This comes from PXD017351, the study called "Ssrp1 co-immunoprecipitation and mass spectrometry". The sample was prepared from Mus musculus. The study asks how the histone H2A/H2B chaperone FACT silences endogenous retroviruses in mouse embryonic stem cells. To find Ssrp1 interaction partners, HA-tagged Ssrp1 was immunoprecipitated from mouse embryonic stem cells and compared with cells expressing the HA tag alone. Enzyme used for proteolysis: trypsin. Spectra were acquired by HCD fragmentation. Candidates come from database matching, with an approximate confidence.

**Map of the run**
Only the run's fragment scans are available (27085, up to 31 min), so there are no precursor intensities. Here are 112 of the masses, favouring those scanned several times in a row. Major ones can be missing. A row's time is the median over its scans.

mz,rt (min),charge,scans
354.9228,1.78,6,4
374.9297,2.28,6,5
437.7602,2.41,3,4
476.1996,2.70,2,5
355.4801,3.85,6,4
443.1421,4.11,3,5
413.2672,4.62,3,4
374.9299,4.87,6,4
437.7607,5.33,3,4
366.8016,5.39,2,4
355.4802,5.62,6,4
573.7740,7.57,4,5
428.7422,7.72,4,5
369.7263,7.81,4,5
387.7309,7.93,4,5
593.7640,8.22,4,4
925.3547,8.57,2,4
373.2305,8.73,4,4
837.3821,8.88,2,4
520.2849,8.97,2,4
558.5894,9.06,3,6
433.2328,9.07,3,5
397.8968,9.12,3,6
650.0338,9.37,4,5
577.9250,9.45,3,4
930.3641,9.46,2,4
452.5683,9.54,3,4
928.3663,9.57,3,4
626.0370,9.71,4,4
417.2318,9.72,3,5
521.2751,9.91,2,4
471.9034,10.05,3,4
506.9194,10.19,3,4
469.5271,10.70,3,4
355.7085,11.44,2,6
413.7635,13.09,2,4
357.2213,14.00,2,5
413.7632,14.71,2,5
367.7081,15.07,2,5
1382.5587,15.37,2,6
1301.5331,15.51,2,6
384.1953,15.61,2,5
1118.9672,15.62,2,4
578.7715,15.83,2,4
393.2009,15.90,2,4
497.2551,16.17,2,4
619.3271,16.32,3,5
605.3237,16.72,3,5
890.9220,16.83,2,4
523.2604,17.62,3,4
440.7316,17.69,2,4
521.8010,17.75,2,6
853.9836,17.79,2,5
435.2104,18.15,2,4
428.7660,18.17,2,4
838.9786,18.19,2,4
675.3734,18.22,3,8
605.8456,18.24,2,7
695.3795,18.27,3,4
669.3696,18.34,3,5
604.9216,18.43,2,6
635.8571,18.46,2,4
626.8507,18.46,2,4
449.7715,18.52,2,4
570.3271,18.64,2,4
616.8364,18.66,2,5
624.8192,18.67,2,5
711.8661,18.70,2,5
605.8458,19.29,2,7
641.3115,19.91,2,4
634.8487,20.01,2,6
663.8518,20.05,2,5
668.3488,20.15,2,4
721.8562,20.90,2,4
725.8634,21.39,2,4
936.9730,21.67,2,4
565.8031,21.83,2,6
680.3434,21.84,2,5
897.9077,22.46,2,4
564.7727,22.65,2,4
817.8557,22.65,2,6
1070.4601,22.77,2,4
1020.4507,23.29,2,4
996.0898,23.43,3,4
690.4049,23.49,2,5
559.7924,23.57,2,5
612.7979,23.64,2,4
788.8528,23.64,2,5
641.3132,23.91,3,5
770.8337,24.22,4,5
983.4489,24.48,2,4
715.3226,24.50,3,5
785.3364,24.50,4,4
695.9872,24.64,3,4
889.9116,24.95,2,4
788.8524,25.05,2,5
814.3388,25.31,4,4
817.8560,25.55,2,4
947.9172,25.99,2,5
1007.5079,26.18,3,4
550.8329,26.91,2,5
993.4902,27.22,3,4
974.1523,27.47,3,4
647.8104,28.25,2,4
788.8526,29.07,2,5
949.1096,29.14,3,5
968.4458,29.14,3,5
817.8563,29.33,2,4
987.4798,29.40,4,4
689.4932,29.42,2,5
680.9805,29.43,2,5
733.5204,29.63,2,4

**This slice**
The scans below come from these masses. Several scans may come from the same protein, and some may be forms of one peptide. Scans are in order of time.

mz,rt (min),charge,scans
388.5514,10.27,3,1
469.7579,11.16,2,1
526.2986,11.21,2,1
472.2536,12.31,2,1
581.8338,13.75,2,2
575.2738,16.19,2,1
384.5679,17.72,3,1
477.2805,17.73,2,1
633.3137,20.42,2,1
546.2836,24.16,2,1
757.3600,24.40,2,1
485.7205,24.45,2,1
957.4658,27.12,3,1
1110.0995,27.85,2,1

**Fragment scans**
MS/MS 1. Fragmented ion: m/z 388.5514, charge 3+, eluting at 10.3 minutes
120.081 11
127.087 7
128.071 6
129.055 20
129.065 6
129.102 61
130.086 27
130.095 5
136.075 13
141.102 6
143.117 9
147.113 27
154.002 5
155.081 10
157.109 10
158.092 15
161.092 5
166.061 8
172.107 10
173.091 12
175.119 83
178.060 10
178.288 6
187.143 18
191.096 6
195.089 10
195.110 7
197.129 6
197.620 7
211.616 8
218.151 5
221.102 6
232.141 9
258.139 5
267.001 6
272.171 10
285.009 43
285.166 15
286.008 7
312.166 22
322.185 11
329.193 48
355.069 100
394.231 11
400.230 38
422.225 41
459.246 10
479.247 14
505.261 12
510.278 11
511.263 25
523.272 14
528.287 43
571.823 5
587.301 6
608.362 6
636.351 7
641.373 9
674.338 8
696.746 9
Rank 1: RQHTLQAPGR
Probability: 0.99
From: Heat shock 70 kDa protein 14 (Hspa14, Q99M31)
Peak assignments: 175.119 y1, 232.141 y2, 329.193 y3, 400.230 y4, 528.287 y5, 641.373 y6, 285.166 b2, 422.225 b3, 211.616 b3^2+, 523.272 b4, 636.351 b5, 157.109 y1-H2O, 158.092 y1-NH3, 312.166 y3-NH3, 511.263 y5-NH3, 505.261 b4-H2O, 394.231 a3, 608.362 a5, 127.087 internal PG-CO, 155.081 internal PG

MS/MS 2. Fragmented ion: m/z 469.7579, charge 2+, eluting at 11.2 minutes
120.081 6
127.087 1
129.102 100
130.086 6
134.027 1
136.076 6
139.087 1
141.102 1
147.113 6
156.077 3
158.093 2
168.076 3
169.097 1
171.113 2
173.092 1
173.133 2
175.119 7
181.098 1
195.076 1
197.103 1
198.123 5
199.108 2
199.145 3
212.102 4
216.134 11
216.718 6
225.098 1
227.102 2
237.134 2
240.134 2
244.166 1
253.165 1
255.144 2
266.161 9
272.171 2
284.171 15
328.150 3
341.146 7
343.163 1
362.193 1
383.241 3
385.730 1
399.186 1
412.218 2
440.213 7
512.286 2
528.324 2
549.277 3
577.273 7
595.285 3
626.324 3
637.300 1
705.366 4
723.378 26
Rank 1: SKPNEVHK
Probability: 0.99
From: Immunoglobulin heavy constant mu (Ighm, P01872)
Peak assignments: 147.113 y1, 284.171 y2, 383.241 y3, 512.286 y4, 626.324 y5, 723.378 y6, 362.193 y6^2+, 216.134 b2, 129.102 y1-H2O, 130.086 y1-NH3, 266.161 y2-H2O, 705.366 y6-H2O, 198.123 b2-H2O, 199.108 b2-NH3, 341.146 internal PNE, 343.163 internal NEV, 440.213 internal PNEV, 577.273 internal PNEVH

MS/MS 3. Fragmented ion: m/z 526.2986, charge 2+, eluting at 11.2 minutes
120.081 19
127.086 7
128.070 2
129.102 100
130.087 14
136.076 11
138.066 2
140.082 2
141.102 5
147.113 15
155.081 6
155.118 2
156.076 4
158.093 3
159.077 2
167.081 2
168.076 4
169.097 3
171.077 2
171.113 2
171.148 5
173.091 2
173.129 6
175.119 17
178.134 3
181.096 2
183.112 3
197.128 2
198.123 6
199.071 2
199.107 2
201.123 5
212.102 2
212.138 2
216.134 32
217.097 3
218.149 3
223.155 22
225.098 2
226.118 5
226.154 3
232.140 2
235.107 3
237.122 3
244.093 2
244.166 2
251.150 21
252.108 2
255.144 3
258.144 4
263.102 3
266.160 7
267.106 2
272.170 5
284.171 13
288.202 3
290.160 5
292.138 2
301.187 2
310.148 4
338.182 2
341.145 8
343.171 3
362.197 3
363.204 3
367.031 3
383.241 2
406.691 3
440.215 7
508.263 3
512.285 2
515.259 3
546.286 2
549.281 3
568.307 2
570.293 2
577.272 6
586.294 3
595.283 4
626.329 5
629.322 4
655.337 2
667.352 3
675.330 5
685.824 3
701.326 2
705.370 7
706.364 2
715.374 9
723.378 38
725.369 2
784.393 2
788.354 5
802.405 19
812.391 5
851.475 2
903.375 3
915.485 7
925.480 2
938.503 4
Compared with scan 2, this peptide measures about 113.08 Da heavier. Recurring here: that scan's y1, y2, y3, y4, y5, y6 and y6^2+.
Rank 1: ISKPNEVHK
Probability: 0.99
From: Immunoglobulin heavy constant mu (Ighm, P01872)
Peak assignments: 147.113 y1, 284.171 y2, 383.241 y3, 512.285 y4, 626.329 y5, 723.378 y6, 362.197 y6^2+, 851.475 y7, 938.503 y8, 201.123 b2, 129.102 y1-H2O, 130.087 y1-NH3, 266.160 y2-H2O, 705.370 y6-H2O, 706.364 y6-NH3, 183.112 b2-H2O, 173.129 a2

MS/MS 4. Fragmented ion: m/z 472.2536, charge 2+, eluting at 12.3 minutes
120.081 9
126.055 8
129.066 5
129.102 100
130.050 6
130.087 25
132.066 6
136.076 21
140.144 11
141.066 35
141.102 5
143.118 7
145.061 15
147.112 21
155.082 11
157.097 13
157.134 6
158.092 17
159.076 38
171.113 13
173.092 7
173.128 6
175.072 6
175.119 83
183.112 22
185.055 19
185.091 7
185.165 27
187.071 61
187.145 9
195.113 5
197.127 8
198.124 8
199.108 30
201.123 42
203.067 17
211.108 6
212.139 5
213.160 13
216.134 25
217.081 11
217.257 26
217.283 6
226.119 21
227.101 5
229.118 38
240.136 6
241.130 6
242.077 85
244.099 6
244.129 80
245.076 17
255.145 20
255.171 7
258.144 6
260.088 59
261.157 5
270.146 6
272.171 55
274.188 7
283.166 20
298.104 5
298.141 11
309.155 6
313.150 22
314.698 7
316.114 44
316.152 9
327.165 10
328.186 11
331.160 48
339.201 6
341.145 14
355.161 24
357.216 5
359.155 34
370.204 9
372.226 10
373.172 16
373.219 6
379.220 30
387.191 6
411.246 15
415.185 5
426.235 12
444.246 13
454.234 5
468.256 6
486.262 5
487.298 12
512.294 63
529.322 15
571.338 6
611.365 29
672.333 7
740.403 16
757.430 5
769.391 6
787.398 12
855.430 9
Rank 1: EKEERPR
Probability: 0.85
From: AP-3 complex subunit delta-1 (Ap3d1, O54774)
Peak assignments: 175.119 y1, 272.171 y2, 258.144 b2, 387.191 b3, 672.333 b5, 769.391 b6, 158.092 y1-NH3, 255.145 y2-NH3, 411.246 y3-NH3, 240.136 b2-H2O

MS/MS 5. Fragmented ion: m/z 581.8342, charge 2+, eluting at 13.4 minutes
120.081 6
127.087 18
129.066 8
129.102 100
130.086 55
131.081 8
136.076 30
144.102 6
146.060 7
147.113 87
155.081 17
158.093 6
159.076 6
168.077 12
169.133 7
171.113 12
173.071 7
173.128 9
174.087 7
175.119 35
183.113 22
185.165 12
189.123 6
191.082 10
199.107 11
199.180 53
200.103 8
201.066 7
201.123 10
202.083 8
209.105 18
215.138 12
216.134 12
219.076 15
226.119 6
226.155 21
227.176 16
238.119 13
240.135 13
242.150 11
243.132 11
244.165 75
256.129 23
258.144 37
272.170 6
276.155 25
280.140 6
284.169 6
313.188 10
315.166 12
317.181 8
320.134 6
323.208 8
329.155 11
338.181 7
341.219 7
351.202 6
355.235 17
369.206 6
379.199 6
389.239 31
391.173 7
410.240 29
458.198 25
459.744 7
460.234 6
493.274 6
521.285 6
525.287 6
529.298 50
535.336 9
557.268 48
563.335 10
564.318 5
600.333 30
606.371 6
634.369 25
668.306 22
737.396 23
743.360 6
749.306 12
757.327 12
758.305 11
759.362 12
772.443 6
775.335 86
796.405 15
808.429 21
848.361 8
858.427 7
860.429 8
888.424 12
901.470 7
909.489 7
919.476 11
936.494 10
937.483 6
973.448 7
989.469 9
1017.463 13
Rank 1: LLQAHAPSTPK
Probability: 0.99
From: Tyrosyl-DNA phosphodiesterase 1 (Tdp1, Q8BJ37)
Peak assignments: 147.113 y1, 244.165 y2, 529.298 y5, 600.333 y6, 737.396 y7, 369.206 y7^2+, 808.429 y8, 936.494 y9, 525.287 y10^2+, 227.176 b2, 355.235 b3, 563.335 b5, 634.369 b6, 129.102 y1-H2O, 130.086 y1-NH3, 226.155 y2-H2O, 919.476 y9-NH3, 459.744 y9-H2O^2+, 460.234 y9-NH3^2+, 199.180 a2, 535.336 a5, 606.371 a6, 238.119 internal APS-H2O, 256.129 internal APS, 280.140 internal AHA, 313.188 internal LQA

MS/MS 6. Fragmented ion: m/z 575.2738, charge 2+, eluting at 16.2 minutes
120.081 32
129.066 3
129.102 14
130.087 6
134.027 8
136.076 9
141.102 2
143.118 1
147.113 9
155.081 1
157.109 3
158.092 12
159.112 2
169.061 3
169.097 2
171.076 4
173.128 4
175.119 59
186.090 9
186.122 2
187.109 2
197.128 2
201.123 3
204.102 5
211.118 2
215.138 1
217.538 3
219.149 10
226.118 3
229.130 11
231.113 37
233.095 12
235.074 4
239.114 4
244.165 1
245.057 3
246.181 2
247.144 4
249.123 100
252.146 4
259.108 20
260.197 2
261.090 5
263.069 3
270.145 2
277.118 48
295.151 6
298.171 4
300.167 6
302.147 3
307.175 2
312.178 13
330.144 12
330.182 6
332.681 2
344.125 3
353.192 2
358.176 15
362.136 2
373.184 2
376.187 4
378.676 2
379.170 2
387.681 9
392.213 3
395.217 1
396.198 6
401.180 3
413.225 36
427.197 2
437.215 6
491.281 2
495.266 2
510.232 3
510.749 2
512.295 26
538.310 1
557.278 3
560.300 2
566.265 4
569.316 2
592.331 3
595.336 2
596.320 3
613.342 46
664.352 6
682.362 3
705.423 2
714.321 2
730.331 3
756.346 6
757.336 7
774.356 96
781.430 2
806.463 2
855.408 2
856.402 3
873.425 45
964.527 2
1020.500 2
Rank 1: EFVC[+58.0055]TVTHR
Probability: 0.90
From: Immunoglobulin heavy constant mu (Ighm, P01872)
Peak assignments: 175.119 y1, 312.178 y2, 413.225 y3, 512.295 y4, 613.342 y5, 307.175 y5^2+, 774.356 y6, 387.681 y6^2+, 873.425 y7, 437.215 y7^2+, 1020.500 y8, 510.749 y8^2+, 277.118 b2, 376.187 b3, 157.109 y1-H2O, 158.092 y1-NH3, 295.151 y2-NH3, 395.217 y3-H2O, 396.198 y3-NH3, 495.266 y4-NH3, 595.336 y5-H2O, 596.320 y5-NH3, 298.171 y5-H2O^2+, 756.346 y6-H2O, 757.336 y6-NH3, 378.676 y6-H2O^2+, 379.170 y6-NH3^2+, 855.408 y7-H2O, 856.402 y7-NH3, 259.108 b2-H2O, 358.176 b3-H2O, 249.123 a2, 566.265 precursor-H2O^2+, 173.128 internal TV-CO, 201.123 internal TV, 211.118 internal TH-CO, 219.149 internal FV-CO, 233.095 internal VC[+58.0055]-CO, 235.074 internal C[+58.0055]T-CO, 239.114 internal TH, 245.057 internal C[+58.0055]T-H2O, 247.144 internal FV, 261.090 internal VC[+58.0055], 263.069 internal C[+58.0055]T, 344.125 internal VC[+58.0055]T-H2O, 362.136 internal VC[+58.0055]T, 120.081 F immonium

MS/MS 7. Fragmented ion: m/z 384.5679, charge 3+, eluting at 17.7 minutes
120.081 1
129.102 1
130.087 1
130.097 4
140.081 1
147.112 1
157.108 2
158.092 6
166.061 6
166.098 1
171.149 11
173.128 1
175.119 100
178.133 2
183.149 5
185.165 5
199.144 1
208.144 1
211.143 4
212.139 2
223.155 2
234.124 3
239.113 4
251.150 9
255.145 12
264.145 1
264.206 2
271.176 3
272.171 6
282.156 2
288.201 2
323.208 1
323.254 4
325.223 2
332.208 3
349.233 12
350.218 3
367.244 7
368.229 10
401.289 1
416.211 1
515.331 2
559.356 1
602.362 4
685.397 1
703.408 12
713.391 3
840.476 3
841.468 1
Rank 1: VVIHTSNLIR
Probability: 0.99
From: Tyrosyl-DNA phosphodiesterase 1 (Tdp1, Q8BJ37)
Peak assignments: 175.119 y1, 288.201 y2, 401.289 y3, 515.331 y4, 602.362 y5, 703.408 y6, 840.476 y7, 199.144 b2, 157.108 y1-H2O, 158.092 y1-NH3, 271.176 y2-NH3, 685.397 y6-H2O, 171.149 a2, 223.155 internal IH-CO, 239.113 internal HT, 251.150 internal IH, 350.218 internal VIH, 416.211 internal TSNL

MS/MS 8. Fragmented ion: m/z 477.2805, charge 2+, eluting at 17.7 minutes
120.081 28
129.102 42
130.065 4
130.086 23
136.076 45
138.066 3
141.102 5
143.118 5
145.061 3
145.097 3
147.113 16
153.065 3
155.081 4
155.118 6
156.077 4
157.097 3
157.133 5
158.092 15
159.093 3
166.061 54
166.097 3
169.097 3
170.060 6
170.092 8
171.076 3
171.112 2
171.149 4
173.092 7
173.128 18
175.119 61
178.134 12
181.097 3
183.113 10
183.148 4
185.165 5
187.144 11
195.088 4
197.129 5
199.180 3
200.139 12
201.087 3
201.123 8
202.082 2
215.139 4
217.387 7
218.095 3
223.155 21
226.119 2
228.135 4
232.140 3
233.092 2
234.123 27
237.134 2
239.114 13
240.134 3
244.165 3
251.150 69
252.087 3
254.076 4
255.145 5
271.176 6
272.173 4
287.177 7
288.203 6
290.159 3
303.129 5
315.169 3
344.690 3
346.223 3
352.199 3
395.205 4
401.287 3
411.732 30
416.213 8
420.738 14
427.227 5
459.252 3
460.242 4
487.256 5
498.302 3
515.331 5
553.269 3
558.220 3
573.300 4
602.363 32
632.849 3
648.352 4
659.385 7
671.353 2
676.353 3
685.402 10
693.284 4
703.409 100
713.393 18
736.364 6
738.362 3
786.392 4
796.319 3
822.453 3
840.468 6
Against scan 7, the neutral mass is about 198.14 Da lighter. Recurring here: that scan's y1, y2, y3, y4, y5, y6 and y7.
Rank 1: IHTSNLIR
Probability: 0.99
From: Tyrosyl-DNA phosphodiesterase 1 (Tdp1, Q8BJ37)
Peak assignments: 175.119 y1, 288.203 y2, 401.287 y3, 515.331 y4, 602.363 y5, 703.409 y6, 840.468 y7, 420.738 y7^2+, 251.150 b2, 352.199 b3, 553.269 b5, 158.092 y1-NH3, 271.176 y2-NH3, 498.302 y4-NH3, 685.402 y6-H2O, 822.453 y7-H2O, 411.732 y7-H2O^2+, 648.352 b6-H2O, 223.155 a2, 303.129 internal TSN, 315.169 internal SNL, 416.213 internal TSNL

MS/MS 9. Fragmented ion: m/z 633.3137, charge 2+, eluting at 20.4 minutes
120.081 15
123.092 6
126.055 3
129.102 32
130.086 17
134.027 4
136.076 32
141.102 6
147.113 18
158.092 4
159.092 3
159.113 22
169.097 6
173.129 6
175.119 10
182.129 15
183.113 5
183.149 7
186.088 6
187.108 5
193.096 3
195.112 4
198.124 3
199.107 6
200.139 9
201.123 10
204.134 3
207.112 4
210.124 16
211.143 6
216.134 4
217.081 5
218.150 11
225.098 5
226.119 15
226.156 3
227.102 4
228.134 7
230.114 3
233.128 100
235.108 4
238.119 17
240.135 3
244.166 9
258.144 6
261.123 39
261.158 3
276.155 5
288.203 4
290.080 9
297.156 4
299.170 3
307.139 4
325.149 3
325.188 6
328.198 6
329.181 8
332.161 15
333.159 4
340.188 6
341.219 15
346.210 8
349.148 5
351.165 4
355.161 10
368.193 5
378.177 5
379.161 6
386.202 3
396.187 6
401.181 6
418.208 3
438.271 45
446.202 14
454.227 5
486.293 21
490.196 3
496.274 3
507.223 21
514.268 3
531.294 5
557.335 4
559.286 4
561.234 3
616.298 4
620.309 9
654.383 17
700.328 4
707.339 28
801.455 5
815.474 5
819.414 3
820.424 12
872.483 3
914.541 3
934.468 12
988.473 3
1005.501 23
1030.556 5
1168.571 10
Rank 1: PYANISLC[+58.0055]QAK
Probability: 0.90
From: Tyrosyl-DNA phosphodiesterase 1 (Tdp1, Q8BJ37)
Peak assignments: 147.113 y1, 218.150 y2, 346.210 y3, 507.223 y4, 620.309 y5, 707.339 y6, 820.424 y7, 934.468 y8, 1005.501 y9, 1168.571 y10, 261.123 b2, 332.161 b3, 446.202 b4, 559.286 b5, 129.102 y1-H2O, 130.086 y1-NH3, 200.139 y2-H2O, 201.123 y2-NH3, 328.198 y3-H2O, 329.181 y3-NH3, 490.196 y4-NH3, 988.473 y9-NH3, 233.128 a2, 418.208 a4, 531.294 a5, 158.092 internal AN-CO, 186.088 internal AN, 207.112 internal YA-CO, 228.134 internal NI, 235.108 internal YA, 290.080 internal C[+58.0055]Q, 299.170 internal ANI, 349.148 internal YAN, 386.202 internal ANIS, 136.076 Y immonium

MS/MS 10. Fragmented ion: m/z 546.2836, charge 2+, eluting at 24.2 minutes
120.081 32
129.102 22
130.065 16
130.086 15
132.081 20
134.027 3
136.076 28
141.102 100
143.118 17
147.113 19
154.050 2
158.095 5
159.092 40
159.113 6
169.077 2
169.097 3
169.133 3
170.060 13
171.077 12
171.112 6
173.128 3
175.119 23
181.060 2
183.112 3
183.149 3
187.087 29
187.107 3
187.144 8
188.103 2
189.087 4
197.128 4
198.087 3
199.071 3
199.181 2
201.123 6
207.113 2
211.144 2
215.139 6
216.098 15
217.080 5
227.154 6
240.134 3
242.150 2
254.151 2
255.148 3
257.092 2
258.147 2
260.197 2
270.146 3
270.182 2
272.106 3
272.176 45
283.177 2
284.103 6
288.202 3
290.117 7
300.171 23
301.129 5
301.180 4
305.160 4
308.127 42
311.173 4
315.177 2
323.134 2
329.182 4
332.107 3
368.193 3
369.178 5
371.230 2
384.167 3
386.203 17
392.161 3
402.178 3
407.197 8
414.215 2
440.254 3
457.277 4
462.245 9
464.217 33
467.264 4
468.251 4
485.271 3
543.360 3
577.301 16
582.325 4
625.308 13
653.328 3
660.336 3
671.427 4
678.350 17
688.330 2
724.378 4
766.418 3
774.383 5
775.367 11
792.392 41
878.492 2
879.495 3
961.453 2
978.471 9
Rank 1: LWNTLGVC[+58.0055]K
Probability: 0.90
From: Small ribosomal subunit protein RACK1 (Rack1, P68040)
Peak assignments: 147.113 y1, 308.127 y2, 407.197 y3, 464.217 y4, 577.301 y5, 678.350 y6, 792.392 y7, 978.471 y8, 300.171 b2, 414.215 b3, 129.102 y1-H2O, 130.086 y1-NH3, 290.117 y2-H2O, 660.336 y6-H2O, 774.383 y7-H2O, 775.367 y7-NH3, 961.453 y8-NH3, 766.418 b7-H2O, 272.176 a2, 270.182 internal LGV, 311.173 internal NTL-H2O, 329.182 internal NTL, 371.230 internal TLGV, 384.167 internal WNT-H2O, 386.203 internal NTLG, 402.178 internal WNT, 159.092 W immonium

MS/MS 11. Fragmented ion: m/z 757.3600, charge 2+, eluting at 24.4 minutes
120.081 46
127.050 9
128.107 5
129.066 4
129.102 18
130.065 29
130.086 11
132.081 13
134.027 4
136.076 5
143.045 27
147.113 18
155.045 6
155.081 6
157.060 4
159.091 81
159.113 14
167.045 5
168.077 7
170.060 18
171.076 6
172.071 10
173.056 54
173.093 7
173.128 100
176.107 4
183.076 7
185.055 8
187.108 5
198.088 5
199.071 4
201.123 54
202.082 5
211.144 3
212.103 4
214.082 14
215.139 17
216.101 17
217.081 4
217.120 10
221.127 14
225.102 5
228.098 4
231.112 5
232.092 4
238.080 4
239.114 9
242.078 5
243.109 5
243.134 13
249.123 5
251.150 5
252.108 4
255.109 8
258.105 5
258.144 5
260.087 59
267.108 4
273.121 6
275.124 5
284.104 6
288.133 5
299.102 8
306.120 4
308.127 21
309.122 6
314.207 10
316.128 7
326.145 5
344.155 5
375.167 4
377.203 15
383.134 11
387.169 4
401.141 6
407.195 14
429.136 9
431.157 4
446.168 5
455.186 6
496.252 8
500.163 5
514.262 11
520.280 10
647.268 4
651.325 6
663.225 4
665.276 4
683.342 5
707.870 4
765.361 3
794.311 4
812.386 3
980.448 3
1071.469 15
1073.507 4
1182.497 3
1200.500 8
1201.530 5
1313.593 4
Rank 1: SILEGSDEYLVC[+58.0055]K
Probability: 0.90
From: Immunoglobulin heavy constant mu (Ighm, P01872)
Peak assignments: 147.113 y1, 308.127 y2, 407.195 y3, 520.280 y4, 683.342 y5, 812.386 y6, 1071.469 y9, 1200.500 y10, 1313.593 y11, 201.123 b2, 314.207 b3, 129.102 y1-H2O, 130.086 y1-NH3, 1182.497 y10-H2O, 173.128 a2, 242.078 internal GSD-H2O, 260.087 internal GSD, 136.076 Y immonium

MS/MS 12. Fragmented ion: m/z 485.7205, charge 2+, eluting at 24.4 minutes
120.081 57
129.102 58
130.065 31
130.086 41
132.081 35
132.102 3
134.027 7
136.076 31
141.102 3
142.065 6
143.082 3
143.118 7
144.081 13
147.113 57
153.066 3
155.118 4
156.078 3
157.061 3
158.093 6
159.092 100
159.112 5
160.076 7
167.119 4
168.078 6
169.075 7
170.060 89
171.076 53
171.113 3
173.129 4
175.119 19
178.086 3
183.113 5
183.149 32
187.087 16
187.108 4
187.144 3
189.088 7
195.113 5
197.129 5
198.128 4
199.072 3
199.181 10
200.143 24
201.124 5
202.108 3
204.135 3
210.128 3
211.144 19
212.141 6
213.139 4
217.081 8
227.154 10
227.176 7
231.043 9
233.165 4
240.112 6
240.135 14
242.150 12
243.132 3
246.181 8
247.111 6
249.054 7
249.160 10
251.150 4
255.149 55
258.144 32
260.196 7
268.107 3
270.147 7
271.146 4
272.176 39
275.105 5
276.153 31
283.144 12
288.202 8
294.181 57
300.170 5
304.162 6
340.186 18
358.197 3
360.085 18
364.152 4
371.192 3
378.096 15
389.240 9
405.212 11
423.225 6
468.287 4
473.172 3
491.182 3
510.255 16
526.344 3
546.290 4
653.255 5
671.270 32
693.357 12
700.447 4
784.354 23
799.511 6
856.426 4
Rank 1: WLC[+58.0055]SEFK
Probability: 0.90
From: Tyrosyl-DNA phosphodiesterase 1 (Tdp1, Q8BJ37)
Peak assignments: 147.113 y1, 294.181 y2, 423.225 y3, 510.255 y4, 671.270 y5, 784.354 y6, 300.170 b2, 129.102 y1-H2O, 130.086 y1-NH3, 405.212 y3-H2O, 653.255 y5-H2O, 272.176 a2, 360.085 internal C[+58.0055]SE-H2O, 364.152 internal SEF, 378.096 internal C[+58.0055]SE, 491.182 internal LC[+58.0055]SE, 120.081 F immonium, 159.092 W immonium

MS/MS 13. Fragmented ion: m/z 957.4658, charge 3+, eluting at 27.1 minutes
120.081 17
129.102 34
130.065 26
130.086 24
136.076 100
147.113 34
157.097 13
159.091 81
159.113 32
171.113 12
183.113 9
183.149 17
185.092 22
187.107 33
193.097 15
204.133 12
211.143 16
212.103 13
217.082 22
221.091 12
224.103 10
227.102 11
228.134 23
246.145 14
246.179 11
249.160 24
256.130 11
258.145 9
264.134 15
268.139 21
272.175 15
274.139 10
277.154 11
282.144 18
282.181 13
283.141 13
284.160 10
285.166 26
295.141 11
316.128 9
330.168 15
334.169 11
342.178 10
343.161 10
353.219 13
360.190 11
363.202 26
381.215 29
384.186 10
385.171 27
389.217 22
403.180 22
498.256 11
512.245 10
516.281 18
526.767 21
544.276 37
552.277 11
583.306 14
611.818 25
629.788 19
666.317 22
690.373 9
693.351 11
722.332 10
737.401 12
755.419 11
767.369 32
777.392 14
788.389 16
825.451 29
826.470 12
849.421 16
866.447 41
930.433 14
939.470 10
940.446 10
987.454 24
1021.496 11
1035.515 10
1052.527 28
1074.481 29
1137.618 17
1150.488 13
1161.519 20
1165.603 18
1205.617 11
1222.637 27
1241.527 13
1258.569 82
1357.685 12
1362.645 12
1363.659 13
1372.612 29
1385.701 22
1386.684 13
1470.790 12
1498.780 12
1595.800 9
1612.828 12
Rank 1: QRPGQGLEWIGYINPSSGYTNYNQK
Probability: 0.99
From: Anti-dectin-1 15E2 heavy chain (A0A097PUH2)
Peak assignments: 147.113 y1, 389.217 y3, 552.277 y4, 666.317 y5, 767.369 y6, 384.186 y6^2+, 930.433 y7, 987.454 y8, 1074.481 y9, 1161.519 y10, 1258.569 y11, 629.788 y11^2+, 1372.612 y12, 285.166 b2, 737.401 b7, 866.447 b8, 1052.527 b9, 526.767 b9^2+, 1165.603 b10, 583.306 b10^2+, 1222.637 b11, 611.818 b11^2+, 1385.701 b12, 693.351 b12^2+, 1498.780 b13, 1612.828 b14, 1362.645 b24^2+, 129.102 y1-H2O, 130.086 y1-NH3, 258.145 y2-NH3, 268.139 b2-NH3, 849.421 b8-NH3, 1205.617 b11-NH3, 1595.800 b14-NH3, 1137.618 a10, 1470.790 a13, 157.097 internal PS-CO, 171.113 internal GL, 185.092 internal PS, 193.097 internal GY-CO, 212.103 internal NP, 221.091 internal GY, 228.134 internal IN, 249.160 internal YI-CO, 277.154 internal YI, 283.141 internal PGQ, 316.128 internal EW, 136.076 Y immonium, 159.091 W immonium

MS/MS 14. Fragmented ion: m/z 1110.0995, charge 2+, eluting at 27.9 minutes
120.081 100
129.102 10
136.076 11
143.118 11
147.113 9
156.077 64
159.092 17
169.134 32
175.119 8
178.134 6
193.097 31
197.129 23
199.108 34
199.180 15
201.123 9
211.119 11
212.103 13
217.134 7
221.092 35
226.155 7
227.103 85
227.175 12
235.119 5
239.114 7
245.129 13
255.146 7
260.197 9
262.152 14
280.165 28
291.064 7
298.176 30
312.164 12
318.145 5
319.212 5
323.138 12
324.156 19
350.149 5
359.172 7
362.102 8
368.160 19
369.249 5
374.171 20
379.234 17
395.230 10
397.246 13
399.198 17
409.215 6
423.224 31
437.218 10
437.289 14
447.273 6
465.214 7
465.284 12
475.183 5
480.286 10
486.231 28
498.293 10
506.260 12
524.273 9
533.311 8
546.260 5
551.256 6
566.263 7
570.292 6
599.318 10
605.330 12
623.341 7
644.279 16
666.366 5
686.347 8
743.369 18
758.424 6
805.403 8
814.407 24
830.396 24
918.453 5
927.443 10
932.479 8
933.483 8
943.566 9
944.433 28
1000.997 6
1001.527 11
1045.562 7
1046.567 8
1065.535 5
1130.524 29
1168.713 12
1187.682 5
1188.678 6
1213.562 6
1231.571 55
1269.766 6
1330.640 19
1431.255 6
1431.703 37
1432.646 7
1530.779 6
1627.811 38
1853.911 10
Rank 1: LIC[+58.0055]EATNFTPKPITVSWLK
Probability: 0.90
From: Immunoglobulin heavy constant mu (Ighm, P01872)
Peak assignments: 147.113 y1, 260.197 y2, 533.311 y4, 943.566 y8, 1168.713 y10, 1269.766 y11, 227.175 b2, 129.102 y1-H2O, 1130.524 b10-H2O, 199.180 a2, 120.081 F immonium, 159.092 W immonium

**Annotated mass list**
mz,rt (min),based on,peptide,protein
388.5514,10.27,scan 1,RQHTLQAPGR,Hspa14
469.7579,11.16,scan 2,SKPNEVHK,Ighm
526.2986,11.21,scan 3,ISKPNEVHK,Ighm
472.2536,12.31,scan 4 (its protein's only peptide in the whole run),EKEERPR,Ap3d1 (rests on one peptide)
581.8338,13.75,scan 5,LLQAHAPSTPK,Tdp1
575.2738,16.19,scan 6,EFVC[+58.0055]TVTHR,Ighm
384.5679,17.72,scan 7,VVIHTSNLIR,Tdp1
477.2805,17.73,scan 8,IHTSNLIR,Tdp1
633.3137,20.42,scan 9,PYANISLC[+58.0055]QAK,Tdp1
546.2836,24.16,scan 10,LWNTLGVC[+58.0055]K,Rack1
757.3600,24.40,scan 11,SILEGSDEYLVC[+58.0055]K,Ighm
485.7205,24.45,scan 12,WLC[+58.0055]SEFK,Tdp1
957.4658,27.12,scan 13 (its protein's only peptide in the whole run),QRPGQGLEWIGYINPSSGYTNYNQK,Anti-dectin-1 15E2 heavy chain (A0A097PUH2) (rests on one peptide)
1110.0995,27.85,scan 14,LIC[+58.0055]EATNFTPKPITVSWLK,Ighm

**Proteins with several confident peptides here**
- Scans 2, 3, 6, 11 and 14: 5 peptides of Immunoglobulin heavy constant mu (Ighm, P01872). These scans cover residues 77-89, 133-151, 301-309 and 319-327 of its 454 residues.
- Scans 5, 7, 8, 9 and 12: 5 peptides of Tyrosyl-DNA phosphodiesterase 1 (Tdp1, Q8BJ37). These scans cover residues 245-255, 278-287, 379-389 and 412-418 of its 609 residues.